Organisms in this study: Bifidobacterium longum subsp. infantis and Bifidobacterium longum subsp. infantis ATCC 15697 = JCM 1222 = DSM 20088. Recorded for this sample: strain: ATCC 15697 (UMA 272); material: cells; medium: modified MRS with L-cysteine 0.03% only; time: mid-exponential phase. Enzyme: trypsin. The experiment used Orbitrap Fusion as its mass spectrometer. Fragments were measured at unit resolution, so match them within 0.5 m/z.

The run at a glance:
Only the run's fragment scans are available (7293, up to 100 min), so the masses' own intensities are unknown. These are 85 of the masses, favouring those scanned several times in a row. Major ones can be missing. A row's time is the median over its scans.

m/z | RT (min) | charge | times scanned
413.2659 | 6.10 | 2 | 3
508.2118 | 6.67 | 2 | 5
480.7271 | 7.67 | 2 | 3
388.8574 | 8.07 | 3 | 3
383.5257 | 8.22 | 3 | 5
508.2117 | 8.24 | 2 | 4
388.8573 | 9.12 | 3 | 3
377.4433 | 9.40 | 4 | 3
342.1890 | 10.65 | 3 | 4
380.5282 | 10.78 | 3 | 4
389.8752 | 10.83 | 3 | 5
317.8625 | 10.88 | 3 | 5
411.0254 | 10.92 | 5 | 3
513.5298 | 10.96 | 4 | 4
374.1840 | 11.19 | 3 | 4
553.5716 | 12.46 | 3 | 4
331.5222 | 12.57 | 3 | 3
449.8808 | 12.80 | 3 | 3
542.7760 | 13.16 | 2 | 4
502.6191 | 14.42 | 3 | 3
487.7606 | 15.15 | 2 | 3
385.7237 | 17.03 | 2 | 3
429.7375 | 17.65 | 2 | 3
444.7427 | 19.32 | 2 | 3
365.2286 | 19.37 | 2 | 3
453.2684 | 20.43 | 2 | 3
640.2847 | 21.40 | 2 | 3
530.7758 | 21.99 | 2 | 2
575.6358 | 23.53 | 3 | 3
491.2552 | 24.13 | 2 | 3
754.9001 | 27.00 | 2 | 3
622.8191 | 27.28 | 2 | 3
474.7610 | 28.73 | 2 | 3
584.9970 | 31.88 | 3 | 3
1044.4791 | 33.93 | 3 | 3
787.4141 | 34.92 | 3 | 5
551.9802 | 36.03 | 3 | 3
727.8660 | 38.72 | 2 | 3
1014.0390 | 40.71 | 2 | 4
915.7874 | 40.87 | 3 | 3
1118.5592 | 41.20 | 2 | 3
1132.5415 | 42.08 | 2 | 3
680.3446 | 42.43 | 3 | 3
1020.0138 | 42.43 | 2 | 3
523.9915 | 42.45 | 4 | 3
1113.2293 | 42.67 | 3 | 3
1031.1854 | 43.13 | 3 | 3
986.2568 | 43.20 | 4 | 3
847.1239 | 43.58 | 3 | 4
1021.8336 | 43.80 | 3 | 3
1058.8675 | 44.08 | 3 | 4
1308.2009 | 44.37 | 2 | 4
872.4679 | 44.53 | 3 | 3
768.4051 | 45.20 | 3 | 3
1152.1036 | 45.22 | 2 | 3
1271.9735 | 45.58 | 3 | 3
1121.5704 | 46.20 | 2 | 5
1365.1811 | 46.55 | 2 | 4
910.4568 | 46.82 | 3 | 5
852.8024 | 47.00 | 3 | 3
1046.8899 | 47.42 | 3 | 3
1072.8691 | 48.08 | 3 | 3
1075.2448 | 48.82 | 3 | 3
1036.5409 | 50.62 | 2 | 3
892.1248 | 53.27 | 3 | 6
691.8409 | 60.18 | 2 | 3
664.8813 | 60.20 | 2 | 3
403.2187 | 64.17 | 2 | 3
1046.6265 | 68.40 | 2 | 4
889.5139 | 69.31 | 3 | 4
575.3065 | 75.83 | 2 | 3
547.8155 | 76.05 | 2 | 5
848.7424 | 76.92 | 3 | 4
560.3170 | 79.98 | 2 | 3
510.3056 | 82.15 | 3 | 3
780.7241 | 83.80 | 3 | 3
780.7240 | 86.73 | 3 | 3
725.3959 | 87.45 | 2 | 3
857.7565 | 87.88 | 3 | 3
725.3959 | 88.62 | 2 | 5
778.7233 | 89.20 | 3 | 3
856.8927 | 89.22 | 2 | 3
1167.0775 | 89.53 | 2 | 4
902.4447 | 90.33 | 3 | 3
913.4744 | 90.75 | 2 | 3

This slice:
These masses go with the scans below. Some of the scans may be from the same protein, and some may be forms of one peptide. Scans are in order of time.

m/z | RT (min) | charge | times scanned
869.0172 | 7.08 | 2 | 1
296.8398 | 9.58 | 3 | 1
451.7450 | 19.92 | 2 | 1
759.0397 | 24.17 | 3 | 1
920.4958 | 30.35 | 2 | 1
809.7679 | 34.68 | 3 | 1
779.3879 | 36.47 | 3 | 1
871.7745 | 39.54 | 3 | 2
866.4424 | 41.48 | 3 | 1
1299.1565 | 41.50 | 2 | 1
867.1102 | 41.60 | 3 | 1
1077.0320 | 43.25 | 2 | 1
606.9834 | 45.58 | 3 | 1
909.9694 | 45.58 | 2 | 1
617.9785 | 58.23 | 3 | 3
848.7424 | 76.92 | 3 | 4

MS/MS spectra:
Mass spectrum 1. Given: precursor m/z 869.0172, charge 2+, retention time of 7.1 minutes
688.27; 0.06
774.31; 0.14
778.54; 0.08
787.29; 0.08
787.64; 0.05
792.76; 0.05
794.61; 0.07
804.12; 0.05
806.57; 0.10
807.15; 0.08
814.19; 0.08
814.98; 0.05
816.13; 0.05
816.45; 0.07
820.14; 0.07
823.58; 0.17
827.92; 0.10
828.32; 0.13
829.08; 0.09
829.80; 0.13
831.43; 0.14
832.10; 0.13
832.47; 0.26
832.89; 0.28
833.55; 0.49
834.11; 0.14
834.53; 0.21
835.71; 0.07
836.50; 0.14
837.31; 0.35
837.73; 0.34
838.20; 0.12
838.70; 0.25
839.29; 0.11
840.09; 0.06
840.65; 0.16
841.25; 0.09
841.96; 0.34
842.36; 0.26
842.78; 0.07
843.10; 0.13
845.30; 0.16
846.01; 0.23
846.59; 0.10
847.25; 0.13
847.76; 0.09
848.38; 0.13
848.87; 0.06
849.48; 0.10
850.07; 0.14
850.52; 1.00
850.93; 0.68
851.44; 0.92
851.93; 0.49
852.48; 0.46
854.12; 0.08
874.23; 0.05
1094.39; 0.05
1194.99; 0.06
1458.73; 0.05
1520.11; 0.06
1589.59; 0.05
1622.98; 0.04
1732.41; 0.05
ID: unidentified

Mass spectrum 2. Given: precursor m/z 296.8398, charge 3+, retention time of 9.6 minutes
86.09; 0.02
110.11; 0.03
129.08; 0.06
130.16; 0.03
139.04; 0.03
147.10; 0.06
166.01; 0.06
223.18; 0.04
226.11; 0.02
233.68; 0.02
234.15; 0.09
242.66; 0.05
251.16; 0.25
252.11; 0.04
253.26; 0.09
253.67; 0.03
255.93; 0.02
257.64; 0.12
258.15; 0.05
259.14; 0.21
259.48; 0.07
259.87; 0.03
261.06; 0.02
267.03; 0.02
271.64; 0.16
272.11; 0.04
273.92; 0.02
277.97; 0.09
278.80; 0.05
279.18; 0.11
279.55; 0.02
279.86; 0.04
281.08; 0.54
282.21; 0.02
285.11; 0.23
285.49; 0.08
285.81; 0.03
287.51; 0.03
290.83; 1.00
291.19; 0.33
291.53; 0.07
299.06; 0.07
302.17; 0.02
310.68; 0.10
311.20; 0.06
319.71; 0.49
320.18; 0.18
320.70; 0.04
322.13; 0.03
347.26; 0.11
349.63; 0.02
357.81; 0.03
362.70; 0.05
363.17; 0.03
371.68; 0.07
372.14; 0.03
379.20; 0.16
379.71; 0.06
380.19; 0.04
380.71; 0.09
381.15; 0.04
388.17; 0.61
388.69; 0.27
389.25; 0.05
ID: IHGPHTVK
Probability correct: 99%
Other contenders: none
Peak labels: 147.10 -> y1; 347.26 -> y3; 319.71 -> y6(2+); 388.17 -> y7(2+); 251.16 -> b2; 271.64 -> b5(2+); 110.11 -> immonium H

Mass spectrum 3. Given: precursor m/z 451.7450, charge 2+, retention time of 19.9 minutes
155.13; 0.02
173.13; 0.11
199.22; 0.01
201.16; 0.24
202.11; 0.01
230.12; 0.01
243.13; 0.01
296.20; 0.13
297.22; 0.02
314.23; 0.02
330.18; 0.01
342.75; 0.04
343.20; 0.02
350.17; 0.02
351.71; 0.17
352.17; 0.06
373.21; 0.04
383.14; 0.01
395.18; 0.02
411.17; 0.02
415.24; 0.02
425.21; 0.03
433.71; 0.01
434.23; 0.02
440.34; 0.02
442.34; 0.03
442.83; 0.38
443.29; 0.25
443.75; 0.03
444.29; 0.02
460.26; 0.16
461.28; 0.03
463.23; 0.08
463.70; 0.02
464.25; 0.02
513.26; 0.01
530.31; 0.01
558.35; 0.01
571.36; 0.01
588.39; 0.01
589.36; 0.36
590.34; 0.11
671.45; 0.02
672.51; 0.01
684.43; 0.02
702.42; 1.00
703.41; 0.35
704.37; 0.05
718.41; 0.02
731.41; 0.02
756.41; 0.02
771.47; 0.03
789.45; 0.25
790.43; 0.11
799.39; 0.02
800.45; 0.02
ID: LSIESPEK
Probability correct: 99%
Other contenders: none
Peak labels: 373.21 -> y3; 460.26 -> y4; 589.36 -> y5; 702.42 -> y6; 351.71 -> y6(2+); 789.45 -> y7; 201.16 -> b2; 756.41 -> b7; 442.34 -> y4-18; 684.43 -> y6-18; 342.75 -> y6-18(2+); 771.47 -> y7-18; 296.20 -> b3-18; 425.21 -> b4-18; 173.13 -> a2; 442.83 -> parent-18(2+); 461.28 -> y4 M+1; 590.34 -> y5 M+1; 703.41 -> y6 M+1; 790.43 -> y7 M+1

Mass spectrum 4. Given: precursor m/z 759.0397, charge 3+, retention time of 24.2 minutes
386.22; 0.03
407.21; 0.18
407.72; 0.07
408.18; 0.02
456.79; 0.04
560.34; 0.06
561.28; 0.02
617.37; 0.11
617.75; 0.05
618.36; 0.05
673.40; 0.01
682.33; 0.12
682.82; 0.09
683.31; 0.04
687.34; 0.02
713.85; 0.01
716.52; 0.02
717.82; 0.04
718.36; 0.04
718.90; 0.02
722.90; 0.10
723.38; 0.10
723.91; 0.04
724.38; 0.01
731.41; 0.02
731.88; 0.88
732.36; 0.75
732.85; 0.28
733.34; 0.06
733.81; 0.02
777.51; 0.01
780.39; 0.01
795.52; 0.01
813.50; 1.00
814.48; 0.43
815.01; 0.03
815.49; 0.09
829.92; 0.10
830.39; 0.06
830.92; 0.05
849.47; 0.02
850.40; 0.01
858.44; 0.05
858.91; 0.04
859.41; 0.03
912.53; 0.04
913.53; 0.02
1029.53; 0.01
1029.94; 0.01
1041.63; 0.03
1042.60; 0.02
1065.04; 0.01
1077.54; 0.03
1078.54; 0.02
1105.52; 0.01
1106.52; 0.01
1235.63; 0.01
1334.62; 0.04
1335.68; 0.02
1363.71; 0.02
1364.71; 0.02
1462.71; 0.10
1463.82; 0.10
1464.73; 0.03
ID: KADAPTETSGFEEVPVGPSGTAK
Probability correct: 99%
Other contenders: none
Peak labels: 560.34 -> y6; 617.37 -> y7; 716.52 -> y8; 813.50 -> y9; 407.21 -> y9(2+); 912.53 -> y10; 456.79 -> y10(2+); 1041.63 -> y11; 386.22 -> b4; 1105.52 -> b11; 617.75 -> b12(2+); 682.33 -> b13(2+); 1462.71 -> b14; 829.92 -> b16(2+); 858.44 -> b17(2+); 561.28 -> y6 M+1; 913.53 -> y10 M+1; 1042.60 -> y11 M+1; 1463.82 -> b14 M+1

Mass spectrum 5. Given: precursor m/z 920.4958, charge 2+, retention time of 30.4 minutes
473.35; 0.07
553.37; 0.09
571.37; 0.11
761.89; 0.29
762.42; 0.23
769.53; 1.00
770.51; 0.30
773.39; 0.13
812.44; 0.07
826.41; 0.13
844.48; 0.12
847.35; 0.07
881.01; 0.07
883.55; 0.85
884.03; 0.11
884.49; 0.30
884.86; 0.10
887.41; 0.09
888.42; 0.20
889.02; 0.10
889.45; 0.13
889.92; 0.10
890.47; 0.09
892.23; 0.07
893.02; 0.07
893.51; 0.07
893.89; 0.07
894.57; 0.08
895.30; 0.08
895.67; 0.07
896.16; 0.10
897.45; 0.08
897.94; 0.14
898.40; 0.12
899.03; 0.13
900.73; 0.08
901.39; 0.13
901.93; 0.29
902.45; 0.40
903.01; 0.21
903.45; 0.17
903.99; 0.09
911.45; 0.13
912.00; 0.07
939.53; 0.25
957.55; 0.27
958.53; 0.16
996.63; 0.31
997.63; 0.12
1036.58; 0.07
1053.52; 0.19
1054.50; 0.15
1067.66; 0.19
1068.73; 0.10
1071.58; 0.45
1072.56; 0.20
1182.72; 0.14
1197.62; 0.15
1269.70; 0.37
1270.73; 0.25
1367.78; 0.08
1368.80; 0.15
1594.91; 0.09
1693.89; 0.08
ID: ALGTEVSDALNPAQQVVK
Probability correct: 99%
Other contenders: none
Peak labels: 473.35 -> y4; 769.53 -> y7; 883.55 -> y8; 996.63 -> y9; 1067.66 -> y10; 1182.72 -> y11; 1269.70 -> y12; 1368.80 -> y13; 571.37 -> b6; 773.39 -> b8; 844.48 -> b9; 957.55 -> b10; 1071.58 -> b11; 1367.78 -> b14; 1594.91 -> b16; 1693.89 -> b17; 553.37 -> b6-18; 826.41 -> b9-18; 939.53 -> b10-18; 1053.52 -> b11-18; 911.45 -> parent-18(2+); 770.51 -> y7 M+1; 958.53 -> b10 M+1; 997.63 -> y9 M+1; 1068.73 -> y10 M+1; 1072.56 -> b11 M+1; 1270.73 -> y12 M+1

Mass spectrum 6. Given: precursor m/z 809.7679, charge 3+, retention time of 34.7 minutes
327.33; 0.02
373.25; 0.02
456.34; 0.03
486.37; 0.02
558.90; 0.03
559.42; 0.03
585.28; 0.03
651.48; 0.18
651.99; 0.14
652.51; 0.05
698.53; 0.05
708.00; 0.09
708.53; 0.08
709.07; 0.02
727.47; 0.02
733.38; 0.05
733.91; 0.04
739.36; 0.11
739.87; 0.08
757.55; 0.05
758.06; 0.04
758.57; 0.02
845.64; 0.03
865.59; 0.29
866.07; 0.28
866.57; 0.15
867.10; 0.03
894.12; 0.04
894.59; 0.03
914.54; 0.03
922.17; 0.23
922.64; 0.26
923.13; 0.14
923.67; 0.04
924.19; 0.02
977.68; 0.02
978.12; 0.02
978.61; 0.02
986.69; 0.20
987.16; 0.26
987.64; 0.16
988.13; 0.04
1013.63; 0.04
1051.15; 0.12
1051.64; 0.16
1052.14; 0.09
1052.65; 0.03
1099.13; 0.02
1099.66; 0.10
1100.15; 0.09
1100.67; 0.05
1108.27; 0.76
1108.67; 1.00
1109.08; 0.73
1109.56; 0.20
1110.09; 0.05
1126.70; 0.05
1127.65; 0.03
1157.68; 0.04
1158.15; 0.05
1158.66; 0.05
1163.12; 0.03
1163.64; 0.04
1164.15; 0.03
ID: IVNEELTDVLGQGVDRPLNFAK
Probability correct: 99%
Other contenders: none
Peak labels: 845.64 -> y7; 651.48 -> y12(2+); 708.00 -> y13(2+); 757.55 -> y14(2+); 865.59 -> y16(2+); 922.17 -> y17(2+); 986.69 -> y18(2+); 1051.15 -> y19(2+); 1108.27 -> y20(2+); 739.36 -> y20(3+); 1157.68 -> y21(2+); 327.33 -> b3; 456.34 -> b4; 585.28 -> b5; 698.53 -> b6; 914.54 -> b8; 1013.63 -> b9; 1126.70 -> b10; 1127.65 -> b10 M+1

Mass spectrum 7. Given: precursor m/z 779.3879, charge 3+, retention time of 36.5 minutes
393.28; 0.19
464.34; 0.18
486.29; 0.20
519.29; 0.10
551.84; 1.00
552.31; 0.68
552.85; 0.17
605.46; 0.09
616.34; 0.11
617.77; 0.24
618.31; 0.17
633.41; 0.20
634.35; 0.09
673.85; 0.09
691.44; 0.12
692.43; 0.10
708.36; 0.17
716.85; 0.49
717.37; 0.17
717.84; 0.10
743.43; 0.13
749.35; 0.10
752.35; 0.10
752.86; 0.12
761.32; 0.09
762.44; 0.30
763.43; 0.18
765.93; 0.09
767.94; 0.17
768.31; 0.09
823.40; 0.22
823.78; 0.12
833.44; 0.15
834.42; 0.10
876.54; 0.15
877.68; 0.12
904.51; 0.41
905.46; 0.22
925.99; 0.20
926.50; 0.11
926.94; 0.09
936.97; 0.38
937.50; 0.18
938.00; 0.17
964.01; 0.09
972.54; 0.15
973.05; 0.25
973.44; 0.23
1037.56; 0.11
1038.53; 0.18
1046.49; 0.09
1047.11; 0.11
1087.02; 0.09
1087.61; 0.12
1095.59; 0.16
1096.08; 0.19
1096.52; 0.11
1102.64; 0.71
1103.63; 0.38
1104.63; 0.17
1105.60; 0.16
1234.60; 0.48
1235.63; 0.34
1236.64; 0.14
ID: AFGPIFEAASNEPENANIAFVK
Probability correct: 99%
Other contenders: none
Peak labels: 393.28 -> y3; 464.34 -> y4; 691.44 -> y6; 876.54 -> y8; 1102.64 -> y10; 551.84 -> y10(2+); 616.34 -> y11(2+); 716.85 -> y13(2+); 752.35 -> y14(2+); 925.99 -> y17(2+); 486.29 -> b5; 633.41 -> b6; 833.44 -> b8; 904.51 -> b9; 1234.60 -> b12; 617.77 -> b12(2+); 823.40 -> b16(2+); 936.97 -> b18(2+); 972.54 -> b19(2+); 1095.59 -> b21(2+); 1087.61 -> b11-18; 762.44 -> b7 or y7; 634.35 -> b6 M+1; 834.42 -> b8 M+1; 905.46 -> b9 M+1; 1103.63 -> y10 M+1; 1235.63 -> b12 M+1

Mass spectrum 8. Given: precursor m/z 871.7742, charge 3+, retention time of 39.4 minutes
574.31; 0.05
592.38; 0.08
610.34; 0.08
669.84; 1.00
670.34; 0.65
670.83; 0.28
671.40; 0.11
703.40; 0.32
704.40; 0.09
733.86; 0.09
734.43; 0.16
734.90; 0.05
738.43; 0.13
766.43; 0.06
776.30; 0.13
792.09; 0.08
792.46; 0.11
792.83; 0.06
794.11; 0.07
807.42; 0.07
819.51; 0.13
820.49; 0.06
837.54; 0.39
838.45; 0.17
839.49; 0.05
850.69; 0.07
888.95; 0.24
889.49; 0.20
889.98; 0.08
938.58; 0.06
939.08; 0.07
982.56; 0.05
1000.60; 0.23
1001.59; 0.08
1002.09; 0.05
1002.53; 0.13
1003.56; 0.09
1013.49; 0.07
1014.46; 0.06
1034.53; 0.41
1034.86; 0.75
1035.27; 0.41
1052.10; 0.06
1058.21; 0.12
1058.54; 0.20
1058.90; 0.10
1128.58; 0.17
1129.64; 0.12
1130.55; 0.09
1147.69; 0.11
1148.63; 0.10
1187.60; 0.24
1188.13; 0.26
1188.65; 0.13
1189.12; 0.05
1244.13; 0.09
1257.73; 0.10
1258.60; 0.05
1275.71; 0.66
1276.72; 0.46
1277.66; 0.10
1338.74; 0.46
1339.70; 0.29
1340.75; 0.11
ID: AAGPLTVGAVYFQPIDM[+15.9949]YPASMGLK
Probability correct: 85%
Other contenders: none
Peak labels: 703.40 -> y7; 1013.49 -> y9; 1128.58 -> y10; 1338.74 -> y12; 669.84 -> y12(2+); 733.86 -> y13(2+); 807.42 -> y14(2+); 888.95 -> y15(2+); 938.58 -> y16(2+); 1002.53 -> y18(2+); 1052.10 -> y19(2+); 610.34 -> b7; 738.43 -> b9; 837.54 -> b10; 1000.60 -> b11; 1147.69 -> b12; 574.31 -> b12(2+); 1275.71 -> b13; 592.38 -> b7-18; 819.51 -> b10-18; 982.56 -> b11-18; 1257.73 -> b13-18; 792.09 -> b16-18(2+); 704.40 -> y7 M+1; 820.49 -> b10-18 M+1; 838.45 -> b10 M+1; 1001.59 -> b11 M+1; 1129.64 -> y10 M+1; 1148.63 -> b12 M+1; 1258.60 -> b13-18 M+1; 1276.72 -> b13 M+1; 1339.70 -> y12 M+1

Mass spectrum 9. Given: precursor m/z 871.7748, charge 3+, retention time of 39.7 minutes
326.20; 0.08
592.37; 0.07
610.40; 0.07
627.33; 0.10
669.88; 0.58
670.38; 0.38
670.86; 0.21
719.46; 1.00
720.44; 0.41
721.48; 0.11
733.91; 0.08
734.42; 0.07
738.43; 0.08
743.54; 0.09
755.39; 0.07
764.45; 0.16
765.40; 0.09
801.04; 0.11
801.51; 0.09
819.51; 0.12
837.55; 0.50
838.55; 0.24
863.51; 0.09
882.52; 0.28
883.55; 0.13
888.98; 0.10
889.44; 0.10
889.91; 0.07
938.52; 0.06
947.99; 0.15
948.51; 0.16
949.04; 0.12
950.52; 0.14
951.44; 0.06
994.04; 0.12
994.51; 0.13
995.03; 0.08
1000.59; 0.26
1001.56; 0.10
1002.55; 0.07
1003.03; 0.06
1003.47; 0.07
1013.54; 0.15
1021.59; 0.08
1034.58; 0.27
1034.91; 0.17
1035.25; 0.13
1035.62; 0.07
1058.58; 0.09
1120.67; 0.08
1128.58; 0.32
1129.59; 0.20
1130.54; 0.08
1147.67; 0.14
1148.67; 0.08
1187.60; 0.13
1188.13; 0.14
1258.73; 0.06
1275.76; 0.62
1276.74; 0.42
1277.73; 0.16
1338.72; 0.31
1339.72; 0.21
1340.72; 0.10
The same precursor as scan 8 and at about the same time. A modification may sit on another residue here, which would move the fragments between the two sites. Shared peaks include that scan's b13, y9, y10, y12, y12(2+), y13(2+), y15(2+) and y16(2+).
ID: AAGPLTVGAVYFQPIDMYPASM[+15.9949]GLK
Probability correct: 90%
Other contenders: none
Peak labels: 719.46 -> y7; 882.52 -> y8; 1013.54 -> y9; 1128.58 -> y10; 1338.72 -> y12; 669.88 -> y12(2+); 733.91 -> y13(2+); 888.98 -> y15(2+); 938.52 -> y16(2+); 610.40 -> b7; 738.43 -> b9; 837.55 -> b10; 1000.59 -> b11; 1147.67 -> b12; 1275.76 -> b13; 743.54 -> b15(2+); 801.04 -> b16(2+); 947.99 -> b18(2+); 592.37 -> b7-18; 819.51 -> b10-18; 1258.73 -> b13-17; 720.44 -> y7 M+1; 838.55 -> b10 M+1; 883.55 -> y8 M+1; 1001.56 -> b11 M+1; 1129.59 -> y10 M+1; 1148.67 -> b12 M+1; 1276.74 -> b13 M+1; 1339.72 -> y12 M+1

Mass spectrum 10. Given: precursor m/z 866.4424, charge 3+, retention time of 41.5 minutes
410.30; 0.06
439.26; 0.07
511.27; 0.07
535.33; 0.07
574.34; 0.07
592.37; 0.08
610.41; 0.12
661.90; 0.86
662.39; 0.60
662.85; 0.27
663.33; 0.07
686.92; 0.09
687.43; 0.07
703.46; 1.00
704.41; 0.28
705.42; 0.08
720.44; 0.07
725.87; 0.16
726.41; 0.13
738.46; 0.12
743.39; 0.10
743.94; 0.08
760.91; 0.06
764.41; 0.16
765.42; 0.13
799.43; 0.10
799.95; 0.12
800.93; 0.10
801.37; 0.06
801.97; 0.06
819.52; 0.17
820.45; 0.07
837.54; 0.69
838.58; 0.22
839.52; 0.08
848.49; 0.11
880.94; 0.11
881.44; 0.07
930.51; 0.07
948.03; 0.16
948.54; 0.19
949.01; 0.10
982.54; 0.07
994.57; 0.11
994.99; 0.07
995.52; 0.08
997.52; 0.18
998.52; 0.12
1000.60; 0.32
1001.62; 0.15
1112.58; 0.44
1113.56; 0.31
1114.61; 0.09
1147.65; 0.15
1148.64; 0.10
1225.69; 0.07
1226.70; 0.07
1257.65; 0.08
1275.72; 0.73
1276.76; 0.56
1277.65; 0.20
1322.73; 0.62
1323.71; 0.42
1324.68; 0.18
Against scan 8, the neutral mass is about 16.00 Da lighter. The peaks in common include that scan's b7, b9, b10, b11, b12, b12(2+), b13 and y7. Shifted by that mass, divided by the ion's charge: that scan's y9 to 997.52, y10 to 1112.58, y12 to 1322.73, y12(2+) to 661.90, y13(2+) to 725.87.
ID: AAGPLTVGAVYFQPIDMYPASMGLK
Probability correct: 99%
Other contenders: none
Peak labels: 535.33 -> y5; 703.46 -> y7; 997.52 -> y9; 1112.58 -> y10; 1225.69 -> y11; 1322.73 -> y12; 661.90 -> y12(2+); 725.87 -> y13(2+); 799.43 -> y14(2+); 880.94 -> y15(2+); 930.51 -> y16(2+); 994.57 -> y18(2+); 410.30 -> b5; 511.27 -> b6; 610.41 -> b7; 738.46 -> b9; 837.54 -> b10; 1000.60 -> b11; 1147.65 -> b12; 574.34 -> b12(2+); 1275.72 -> b13; 686.92 -> b14(2+); 743.39 -> b15(2+); 948.03 -> b18(2+); 848.49 -> y8-18; 592.37 -> b7-18; 720.44 -> b9-18; 819.52 -> b10-18; 982.54 -> b11-18; 704.41 -> y7 M+1; 820.45 -> b10-18 M+1; 838.58 -> b10 M+1; 998.52 -> y9 M+1; 1001.62 -> b11 M+1; 1113.56 -> y10 M+1; 1148.64 -> b12 M+1; 1226.70 -> y11 M+1; 1276.76 -> b13 M+1; 1323.71 -> y12 M+1

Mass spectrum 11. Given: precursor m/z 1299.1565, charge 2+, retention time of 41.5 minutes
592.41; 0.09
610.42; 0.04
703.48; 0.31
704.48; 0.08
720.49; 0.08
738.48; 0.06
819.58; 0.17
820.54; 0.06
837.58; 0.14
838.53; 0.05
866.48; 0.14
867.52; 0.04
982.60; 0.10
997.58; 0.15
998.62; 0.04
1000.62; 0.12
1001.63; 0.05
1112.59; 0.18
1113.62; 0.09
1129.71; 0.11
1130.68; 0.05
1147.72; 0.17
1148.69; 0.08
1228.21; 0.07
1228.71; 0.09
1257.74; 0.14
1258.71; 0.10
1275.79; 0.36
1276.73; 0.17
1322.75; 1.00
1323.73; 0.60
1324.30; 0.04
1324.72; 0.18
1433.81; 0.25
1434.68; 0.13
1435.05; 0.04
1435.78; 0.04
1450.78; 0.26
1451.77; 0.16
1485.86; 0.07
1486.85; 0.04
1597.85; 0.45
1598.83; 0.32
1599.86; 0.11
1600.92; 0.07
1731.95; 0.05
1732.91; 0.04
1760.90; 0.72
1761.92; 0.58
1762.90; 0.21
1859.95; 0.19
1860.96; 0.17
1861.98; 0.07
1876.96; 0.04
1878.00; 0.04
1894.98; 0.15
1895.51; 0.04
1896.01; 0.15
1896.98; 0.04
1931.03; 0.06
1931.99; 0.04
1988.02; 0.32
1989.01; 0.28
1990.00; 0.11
Same neutral mass as scan 10, in a different charge state and at about the same time. Recurring here: that scan's b10, b11, b12, b13, y7, y9, y10 and y12.
ID: AAGPLTVGAVYFQPIDMYPASMGLK
Probability correct: 99%
Other contenders: none
Peak labels: 703.48 -> y7; 866.48 -> y8; 997.58 -> y9; 1112.59 -> y10; 1322.75 -> y12; 1450.78 -> y13; 1597.85 -> y14; 1760.90 -> y15; 1859.95 -> y16; 1931.03 -> y17; 1988.02 -> y18; 1228.21 -> y23(2+); 610.42 -> b7; 738.48 -> b9; 837.58 -> b10; 1000.62 -> b11; 1147.72 -> b12; 1275.79 -> b13; 1485.86 -> b15; 1600.92 -> b16; 1731.95 -> b17; 1894.98 -> b18; 1433.81 -> y13-17; 592.41 -> b7-18; 720.49 -> b9-18; 819.58 -> b10-18; 982.60 -> b11-18; 1129.71 -> b12-18; 1257.74 -> b13-18; 1876.96 -> b18-18; 704.48 -> y7 M+1; 838.53 -> b10 M+1; 867.52 -> y8 M+1; 998.62 -> y9 M+1; 1001.63 -> b11 M+1; 1113.62 -> y10 M+1; 1148.69 -> b12 M+1; 1276.73 -> b13 M+1; 1323.73 -> y12 M+1; 1434.68 -> y13-17 M+1; 1451.77 -> y13 M+1; 1486.85 -> b15 M+1; 1598.83 -> y14 M+1; 1732.91 -> b17 M+1; 1761.92 -> y15 M+1; 1860.96 -> y16 M+1; 1931.99 -> y17 M+1; 1989.01 -> y18 M+1

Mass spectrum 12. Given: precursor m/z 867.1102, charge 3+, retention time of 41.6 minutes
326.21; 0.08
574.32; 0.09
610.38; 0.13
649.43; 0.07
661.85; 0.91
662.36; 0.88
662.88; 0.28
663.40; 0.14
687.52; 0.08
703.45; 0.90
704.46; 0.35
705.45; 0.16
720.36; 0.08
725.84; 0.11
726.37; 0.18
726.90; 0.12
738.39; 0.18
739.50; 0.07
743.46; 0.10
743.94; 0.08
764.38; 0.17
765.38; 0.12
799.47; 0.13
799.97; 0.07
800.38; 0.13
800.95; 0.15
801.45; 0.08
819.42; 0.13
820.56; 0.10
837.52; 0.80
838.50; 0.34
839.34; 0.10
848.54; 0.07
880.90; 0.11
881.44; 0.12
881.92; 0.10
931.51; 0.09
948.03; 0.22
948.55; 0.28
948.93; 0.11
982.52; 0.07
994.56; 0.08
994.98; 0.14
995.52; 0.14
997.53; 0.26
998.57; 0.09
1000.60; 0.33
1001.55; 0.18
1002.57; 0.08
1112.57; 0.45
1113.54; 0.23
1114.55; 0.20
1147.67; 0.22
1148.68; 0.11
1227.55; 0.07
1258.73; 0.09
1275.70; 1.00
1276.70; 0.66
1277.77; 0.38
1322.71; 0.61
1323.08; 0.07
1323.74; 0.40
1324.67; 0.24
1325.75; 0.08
ID: AAGPLTVGAVYFQPIDMYPASMGLK with an M+2 precursor
Probability correct: 85%
Other contenders: AAGPLTVGAVYFQ[+0.9840]PIDMYPASMGLK with an M+1 precursor, probability 5%
A deamidated peptide is hard to tell from a heavier isotope of the unmodified one.
Peak labels (best match): 703.45 -> y7; 997.53 -> y9; 1112.57 -> y10; 1322.71 -> y12; 661.85 -> y12(2+); 725.84 -> y13(2+); 799.47 -> y14(2+); 880.90 -> y15(2+); 994.98 -> y18(2+); 610.38 -> b7; 738.39 -> b9; 837.52 -> b10; 1000.60 -> b11; 1147.67 -> b12; 574.32 -> b12(2+); 1275.70 -> b13; 743.46 -> b15(2+); 800.95 -> b16(2+); 948.03 -> b18(2+); 848.54 -> y8-18; 649.43 -> b8-18; 720.36 -> b9-18; 819.42 -> b10-18; 982.52 -> b11-18; 1258.73 -> b13-17; 704.46 -> y7 M+1; 739.50 -> b9 M+1; 838.50 -> b10 M+1; 998.57 -> y9 M+1; 1001.55 -> b11 M+1; 1113.54 -> y10 M+1; 1148.68 -> b12 M+1; 1276.70 -> b13 M+1

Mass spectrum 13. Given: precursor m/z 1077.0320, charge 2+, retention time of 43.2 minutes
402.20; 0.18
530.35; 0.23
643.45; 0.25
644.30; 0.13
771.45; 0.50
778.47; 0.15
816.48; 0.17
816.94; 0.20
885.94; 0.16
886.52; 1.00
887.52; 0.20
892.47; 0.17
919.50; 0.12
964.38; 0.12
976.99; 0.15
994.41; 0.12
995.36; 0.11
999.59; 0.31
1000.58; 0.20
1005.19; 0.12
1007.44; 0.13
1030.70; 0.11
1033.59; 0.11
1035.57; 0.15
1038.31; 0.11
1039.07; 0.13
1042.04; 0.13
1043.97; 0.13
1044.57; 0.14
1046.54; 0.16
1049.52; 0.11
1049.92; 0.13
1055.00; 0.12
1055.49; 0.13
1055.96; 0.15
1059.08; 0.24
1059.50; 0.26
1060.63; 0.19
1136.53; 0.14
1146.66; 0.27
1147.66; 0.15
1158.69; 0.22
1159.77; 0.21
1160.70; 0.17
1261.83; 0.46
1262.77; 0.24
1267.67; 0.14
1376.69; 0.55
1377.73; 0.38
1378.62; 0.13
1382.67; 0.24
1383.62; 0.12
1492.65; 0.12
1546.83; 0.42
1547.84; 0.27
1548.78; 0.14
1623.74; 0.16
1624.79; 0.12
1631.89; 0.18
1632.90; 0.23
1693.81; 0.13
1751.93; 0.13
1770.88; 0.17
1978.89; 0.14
ID: ISDGSFGLDDFLDQLQQVR
Probability correct: 99%
Other contenders: none
Peak labels: 402.20 -> y3; 530.35 -> y4; 643.45 -> y5; 771.45 -> y6; 886.52 -> y7; 999.59 -> y8; 1146.66 -> y9; 1261.83 -> y10; 1376.69 -> y11; 1546.83 -> y13; 1693.81 -> y14; 919.50 -> y16(2+); 976.99 -> y17(2+); 892.47 -> b9; 1007.44 -> b10; 1267.67 -> b12; 1382.67 -> b13; 1623.74 -> b15; 1751.93 -> b16; 1978.89 -> b18; 1136.53 -> b11-18; 1492.65 -> b14-18; 644.30 -> y5 M+1; 887.52 -> y7 M+1; 1000.58 -> y8 M+1; 1147.66 -> y9 M+1; 1262.77 -> y10 M+1; 1377.73 -> y11 M+1; 1383.62 -> b13 M+1; 1547.84 -> y13 M+1; 1624.79 -> b15 M+1

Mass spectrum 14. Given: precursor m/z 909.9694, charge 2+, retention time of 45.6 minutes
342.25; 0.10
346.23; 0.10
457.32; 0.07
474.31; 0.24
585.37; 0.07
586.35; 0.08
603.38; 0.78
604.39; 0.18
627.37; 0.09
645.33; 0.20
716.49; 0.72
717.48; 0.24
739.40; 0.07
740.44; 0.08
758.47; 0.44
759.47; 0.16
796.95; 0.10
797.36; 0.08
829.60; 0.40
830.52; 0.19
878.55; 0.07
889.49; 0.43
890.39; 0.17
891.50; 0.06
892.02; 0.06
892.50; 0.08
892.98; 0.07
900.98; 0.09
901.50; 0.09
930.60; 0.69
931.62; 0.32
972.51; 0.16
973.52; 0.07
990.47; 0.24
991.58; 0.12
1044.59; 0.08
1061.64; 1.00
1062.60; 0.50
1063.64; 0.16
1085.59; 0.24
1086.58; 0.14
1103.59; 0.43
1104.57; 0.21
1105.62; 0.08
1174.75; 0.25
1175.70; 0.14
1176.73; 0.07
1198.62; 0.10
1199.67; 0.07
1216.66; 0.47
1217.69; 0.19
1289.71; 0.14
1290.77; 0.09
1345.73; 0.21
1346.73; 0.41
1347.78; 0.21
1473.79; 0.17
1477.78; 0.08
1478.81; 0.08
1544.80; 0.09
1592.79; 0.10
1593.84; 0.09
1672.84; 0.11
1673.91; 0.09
ID: ILDMGDIMTLIEQAQK
Probability correct: 99%
Other contenders: none
Peak labels: 346.23 -> y3; 474.31 -> y4; 603.38 -> y5; 716.49 -> y6; 829.60 -> y7; 930.60 -> y8; 1061.64 -> y9; 1174.75 -> y10; 1289.71 -> y11; 1346.73 -> y12; 1477.78 -> y13; 739.40 -> y13(2+); 1592.79 -> y14; 796.95 -> y14(2+); 342.25 -> b3; 645.33 -> b6; 758.47 -> b7; 889.49 -> b8; 990.47 -> b9; 1103.59 -> b10; 1216.66 -> b11; 1345.73 -> b12; 1473.79 -> b13; 1544.80 -> b14; 1672.84 -> b15; 457.32 -> y4-17; 585.37 -> y5-18; 586.35 -> y5-17; 1044.59 -> y9-17; 627.37 -> b6-18; 740.44 -> b7-18; 972.51 -> b9-18; 1085.59 -> b10-18; 1198.62 -> b11-18; 900.98 -> parent-18(2+); 604.39 -> y5 M+1; 717.48 -> y6 M+1; 759.47 -> b7 M+1; 830.52 -> y7 M+1; 890.39 -> b8 M+1; 931.62 -> y8 M+1; 991.58 -> b9 M+1; 1062.60 -> y9 M+1; 1086.58 -> b10-18 M+1; 1104.57 -> b10 M+1; 1175.70 -> y10 M+1; 1217.69 -> b11 M+1; 1290.77 -> y11 M+1; 1347.78 -> y12 M+1; 1478.81 -> y13 M+1; 1593.84 -> y14 M+1; 1673.91 -> b15 M+1

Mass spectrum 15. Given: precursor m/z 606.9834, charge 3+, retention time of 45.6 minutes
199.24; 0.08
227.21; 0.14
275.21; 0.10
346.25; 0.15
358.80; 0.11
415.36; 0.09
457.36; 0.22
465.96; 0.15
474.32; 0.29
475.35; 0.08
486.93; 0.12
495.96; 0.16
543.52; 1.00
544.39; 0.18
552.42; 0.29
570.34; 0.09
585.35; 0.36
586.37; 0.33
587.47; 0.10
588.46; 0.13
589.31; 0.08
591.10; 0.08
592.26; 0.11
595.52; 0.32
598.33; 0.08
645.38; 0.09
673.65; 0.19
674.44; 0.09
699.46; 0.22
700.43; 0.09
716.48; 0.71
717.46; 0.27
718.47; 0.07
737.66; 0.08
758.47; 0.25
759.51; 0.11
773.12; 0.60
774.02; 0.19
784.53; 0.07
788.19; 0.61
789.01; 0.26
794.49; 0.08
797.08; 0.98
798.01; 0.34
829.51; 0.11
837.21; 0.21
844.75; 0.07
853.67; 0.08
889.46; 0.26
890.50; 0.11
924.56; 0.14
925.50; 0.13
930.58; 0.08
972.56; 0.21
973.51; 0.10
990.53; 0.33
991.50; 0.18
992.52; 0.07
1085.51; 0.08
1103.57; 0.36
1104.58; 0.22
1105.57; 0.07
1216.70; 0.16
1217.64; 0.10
Same neutral mass as scan 14, at another charge and at about the same time. The peaks in common include that scan's b10, b11, y3, y4, y6, y7, y8 and y14(2+).
ID: ILDMGDIMTLIEQAQK
Probability correct: 99%
Other contenders: none
Peak labels: 275.21 -> y2; 346.25 -> y3; 474.32 -> y4; 716.48 -> y6; 358.80 -> y6(2+); 829.51 -> y7; 415.36 -> y7(2+); 930.58 -> y8; 465.96 -> y8(2+); 797.08 -> y14(2+); 853.67 -> y15(2+); 227.21 -> b2; 758.47 -> b7; 889.46 -> b8; 990.53 -> b9; 495.96 -> b9(2+); 1103.57 -> b10; 552.42 -> b10(2+); 1216.70 -> b11; 737.66 -> b13(2+); 773.12 -> b14(2+); 837.21 -> b15(2+); 585.35 -> y5-18; 699.46 -> y6-17; 486.93 -> b9-18(2+); 1085.51 -> b10-18; 543.52 -> b10-18(2+); 199.24 -> a2; 645.38 -> b6 or y11(2+); 475.35 -> y4 M+1; 700.43 -> y6-17 M+1; 717.46 -> y6 M+1; 759.51 -> b7 M+1; 890.50 -> b8 M+1; 991.50 -> b9 M+1; 1104.58 -> b10 M+1; 1217.64 -> b11 M+1

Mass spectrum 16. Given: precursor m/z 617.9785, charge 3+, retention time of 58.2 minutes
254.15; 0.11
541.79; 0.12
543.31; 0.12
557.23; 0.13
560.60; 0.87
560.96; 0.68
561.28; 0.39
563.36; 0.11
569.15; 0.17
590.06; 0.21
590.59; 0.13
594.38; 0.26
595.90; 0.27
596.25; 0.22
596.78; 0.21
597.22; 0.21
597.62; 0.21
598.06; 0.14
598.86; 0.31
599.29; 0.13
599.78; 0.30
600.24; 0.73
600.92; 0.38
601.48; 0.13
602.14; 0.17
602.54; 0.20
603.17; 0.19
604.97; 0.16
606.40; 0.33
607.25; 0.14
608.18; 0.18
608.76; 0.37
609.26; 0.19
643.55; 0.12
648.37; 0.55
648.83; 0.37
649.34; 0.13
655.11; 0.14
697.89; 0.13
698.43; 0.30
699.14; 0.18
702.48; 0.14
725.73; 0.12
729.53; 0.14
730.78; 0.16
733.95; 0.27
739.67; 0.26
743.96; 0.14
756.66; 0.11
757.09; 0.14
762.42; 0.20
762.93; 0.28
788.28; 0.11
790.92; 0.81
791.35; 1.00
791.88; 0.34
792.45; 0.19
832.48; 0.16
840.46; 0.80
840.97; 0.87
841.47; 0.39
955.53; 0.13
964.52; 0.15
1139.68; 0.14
ID: no peptide assigned

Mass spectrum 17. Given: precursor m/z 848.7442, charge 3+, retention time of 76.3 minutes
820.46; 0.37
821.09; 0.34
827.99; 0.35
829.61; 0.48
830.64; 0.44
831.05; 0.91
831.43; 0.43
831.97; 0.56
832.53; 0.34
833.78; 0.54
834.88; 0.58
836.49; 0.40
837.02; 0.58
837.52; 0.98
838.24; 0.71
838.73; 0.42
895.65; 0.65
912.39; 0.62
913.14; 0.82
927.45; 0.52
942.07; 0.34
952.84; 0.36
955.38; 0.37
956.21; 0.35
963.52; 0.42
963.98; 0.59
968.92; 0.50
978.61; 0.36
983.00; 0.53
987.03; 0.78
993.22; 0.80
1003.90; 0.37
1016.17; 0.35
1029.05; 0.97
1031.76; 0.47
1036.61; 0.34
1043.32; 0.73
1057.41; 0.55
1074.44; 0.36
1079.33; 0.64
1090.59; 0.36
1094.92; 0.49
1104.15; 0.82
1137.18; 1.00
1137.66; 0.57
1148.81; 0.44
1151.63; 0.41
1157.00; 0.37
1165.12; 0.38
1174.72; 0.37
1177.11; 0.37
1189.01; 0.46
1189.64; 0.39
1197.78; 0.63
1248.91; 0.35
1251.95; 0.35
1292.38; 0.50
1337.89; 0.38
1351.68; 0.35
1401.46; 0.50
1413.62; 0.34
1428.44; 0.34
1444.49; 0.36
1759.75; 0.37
ID: unidentified

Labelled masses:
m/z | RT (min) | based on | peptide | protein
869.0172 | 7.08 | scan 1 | not assigned | -
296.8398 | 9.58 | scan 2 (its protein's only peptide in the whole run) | IHGPHTVK | Phage shock protein C, PspC (B7GN73) (rests on one peptide)
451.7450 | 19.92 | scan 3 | LSIESPEK | Amino acid ABC transporter substrate-binding protein (B7GTA3)
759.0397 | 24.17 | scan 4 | KADAPTETSGFEEVPVGPSGTAK | Amino acid ABC transporter substrate-binding protein (B7GTA3)
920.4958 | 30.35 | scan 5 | ALGTEVSDALNPAQQVVK | ffh
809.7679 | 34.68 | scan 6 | IVNEELTDVLGQGVDRPLNFAK | ffh
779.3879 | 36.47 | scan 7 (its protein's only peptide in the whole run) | AFGPIFEAASNEPENANIAFVK | Thioredoxin (B7GUJ5) (rests on one peptide)
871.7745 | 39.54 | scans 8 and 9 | AAGPLTVGAVYFQPIDMYPASM[+15.9949]GLK | Amino acid ABC transporter substrate-binding protein (B7GTA3)
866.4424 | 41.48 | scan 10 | AAGPLTVGAVYFQPIDMYPASMGLK | Amino acid ABC transporter substrate-binding protein (B7GTA3)
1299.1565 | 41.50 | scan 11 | AAGPLTVGAVYFQPIDMYPASMGLK | Amino acid ABC transporter substrate-binding protein (B7GTA3)
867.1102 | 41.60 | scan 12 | AAGPLTVGAVYFQPIDMYPASMGLK with an M+2 precursor | Amino acid ABC transporter substrate-binding protein (B7GTA3)
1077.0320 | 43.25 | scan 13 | ISDGSFGLDDFLDQLQQVR | ffh
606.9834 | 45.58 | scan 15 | ILDMGDIMTLIEQAQK | ffh
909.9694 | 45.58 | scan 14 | ILDMGDIMTLIEQAQK | ffh
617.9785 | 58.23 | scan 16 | not assigned | -
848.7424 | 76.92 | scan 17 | not assigned | -

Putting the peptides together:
- Scans 3, 4, 8, 9, 10, 11 and 12: 3 peptides of Amino acid ABC transporter substrate-binding protein (Blon_0197, B7GTA3). These scans cover residues 52-74, 79-103 and 187-194 of its 231 residues.
- Scans 5, 6, 13, 14 and 15: 4 peptides of Signal recognition particle protein (ffh, B7GN06). These scans cover residues 61-100, 312-327 and 341-359 of its 550 residues.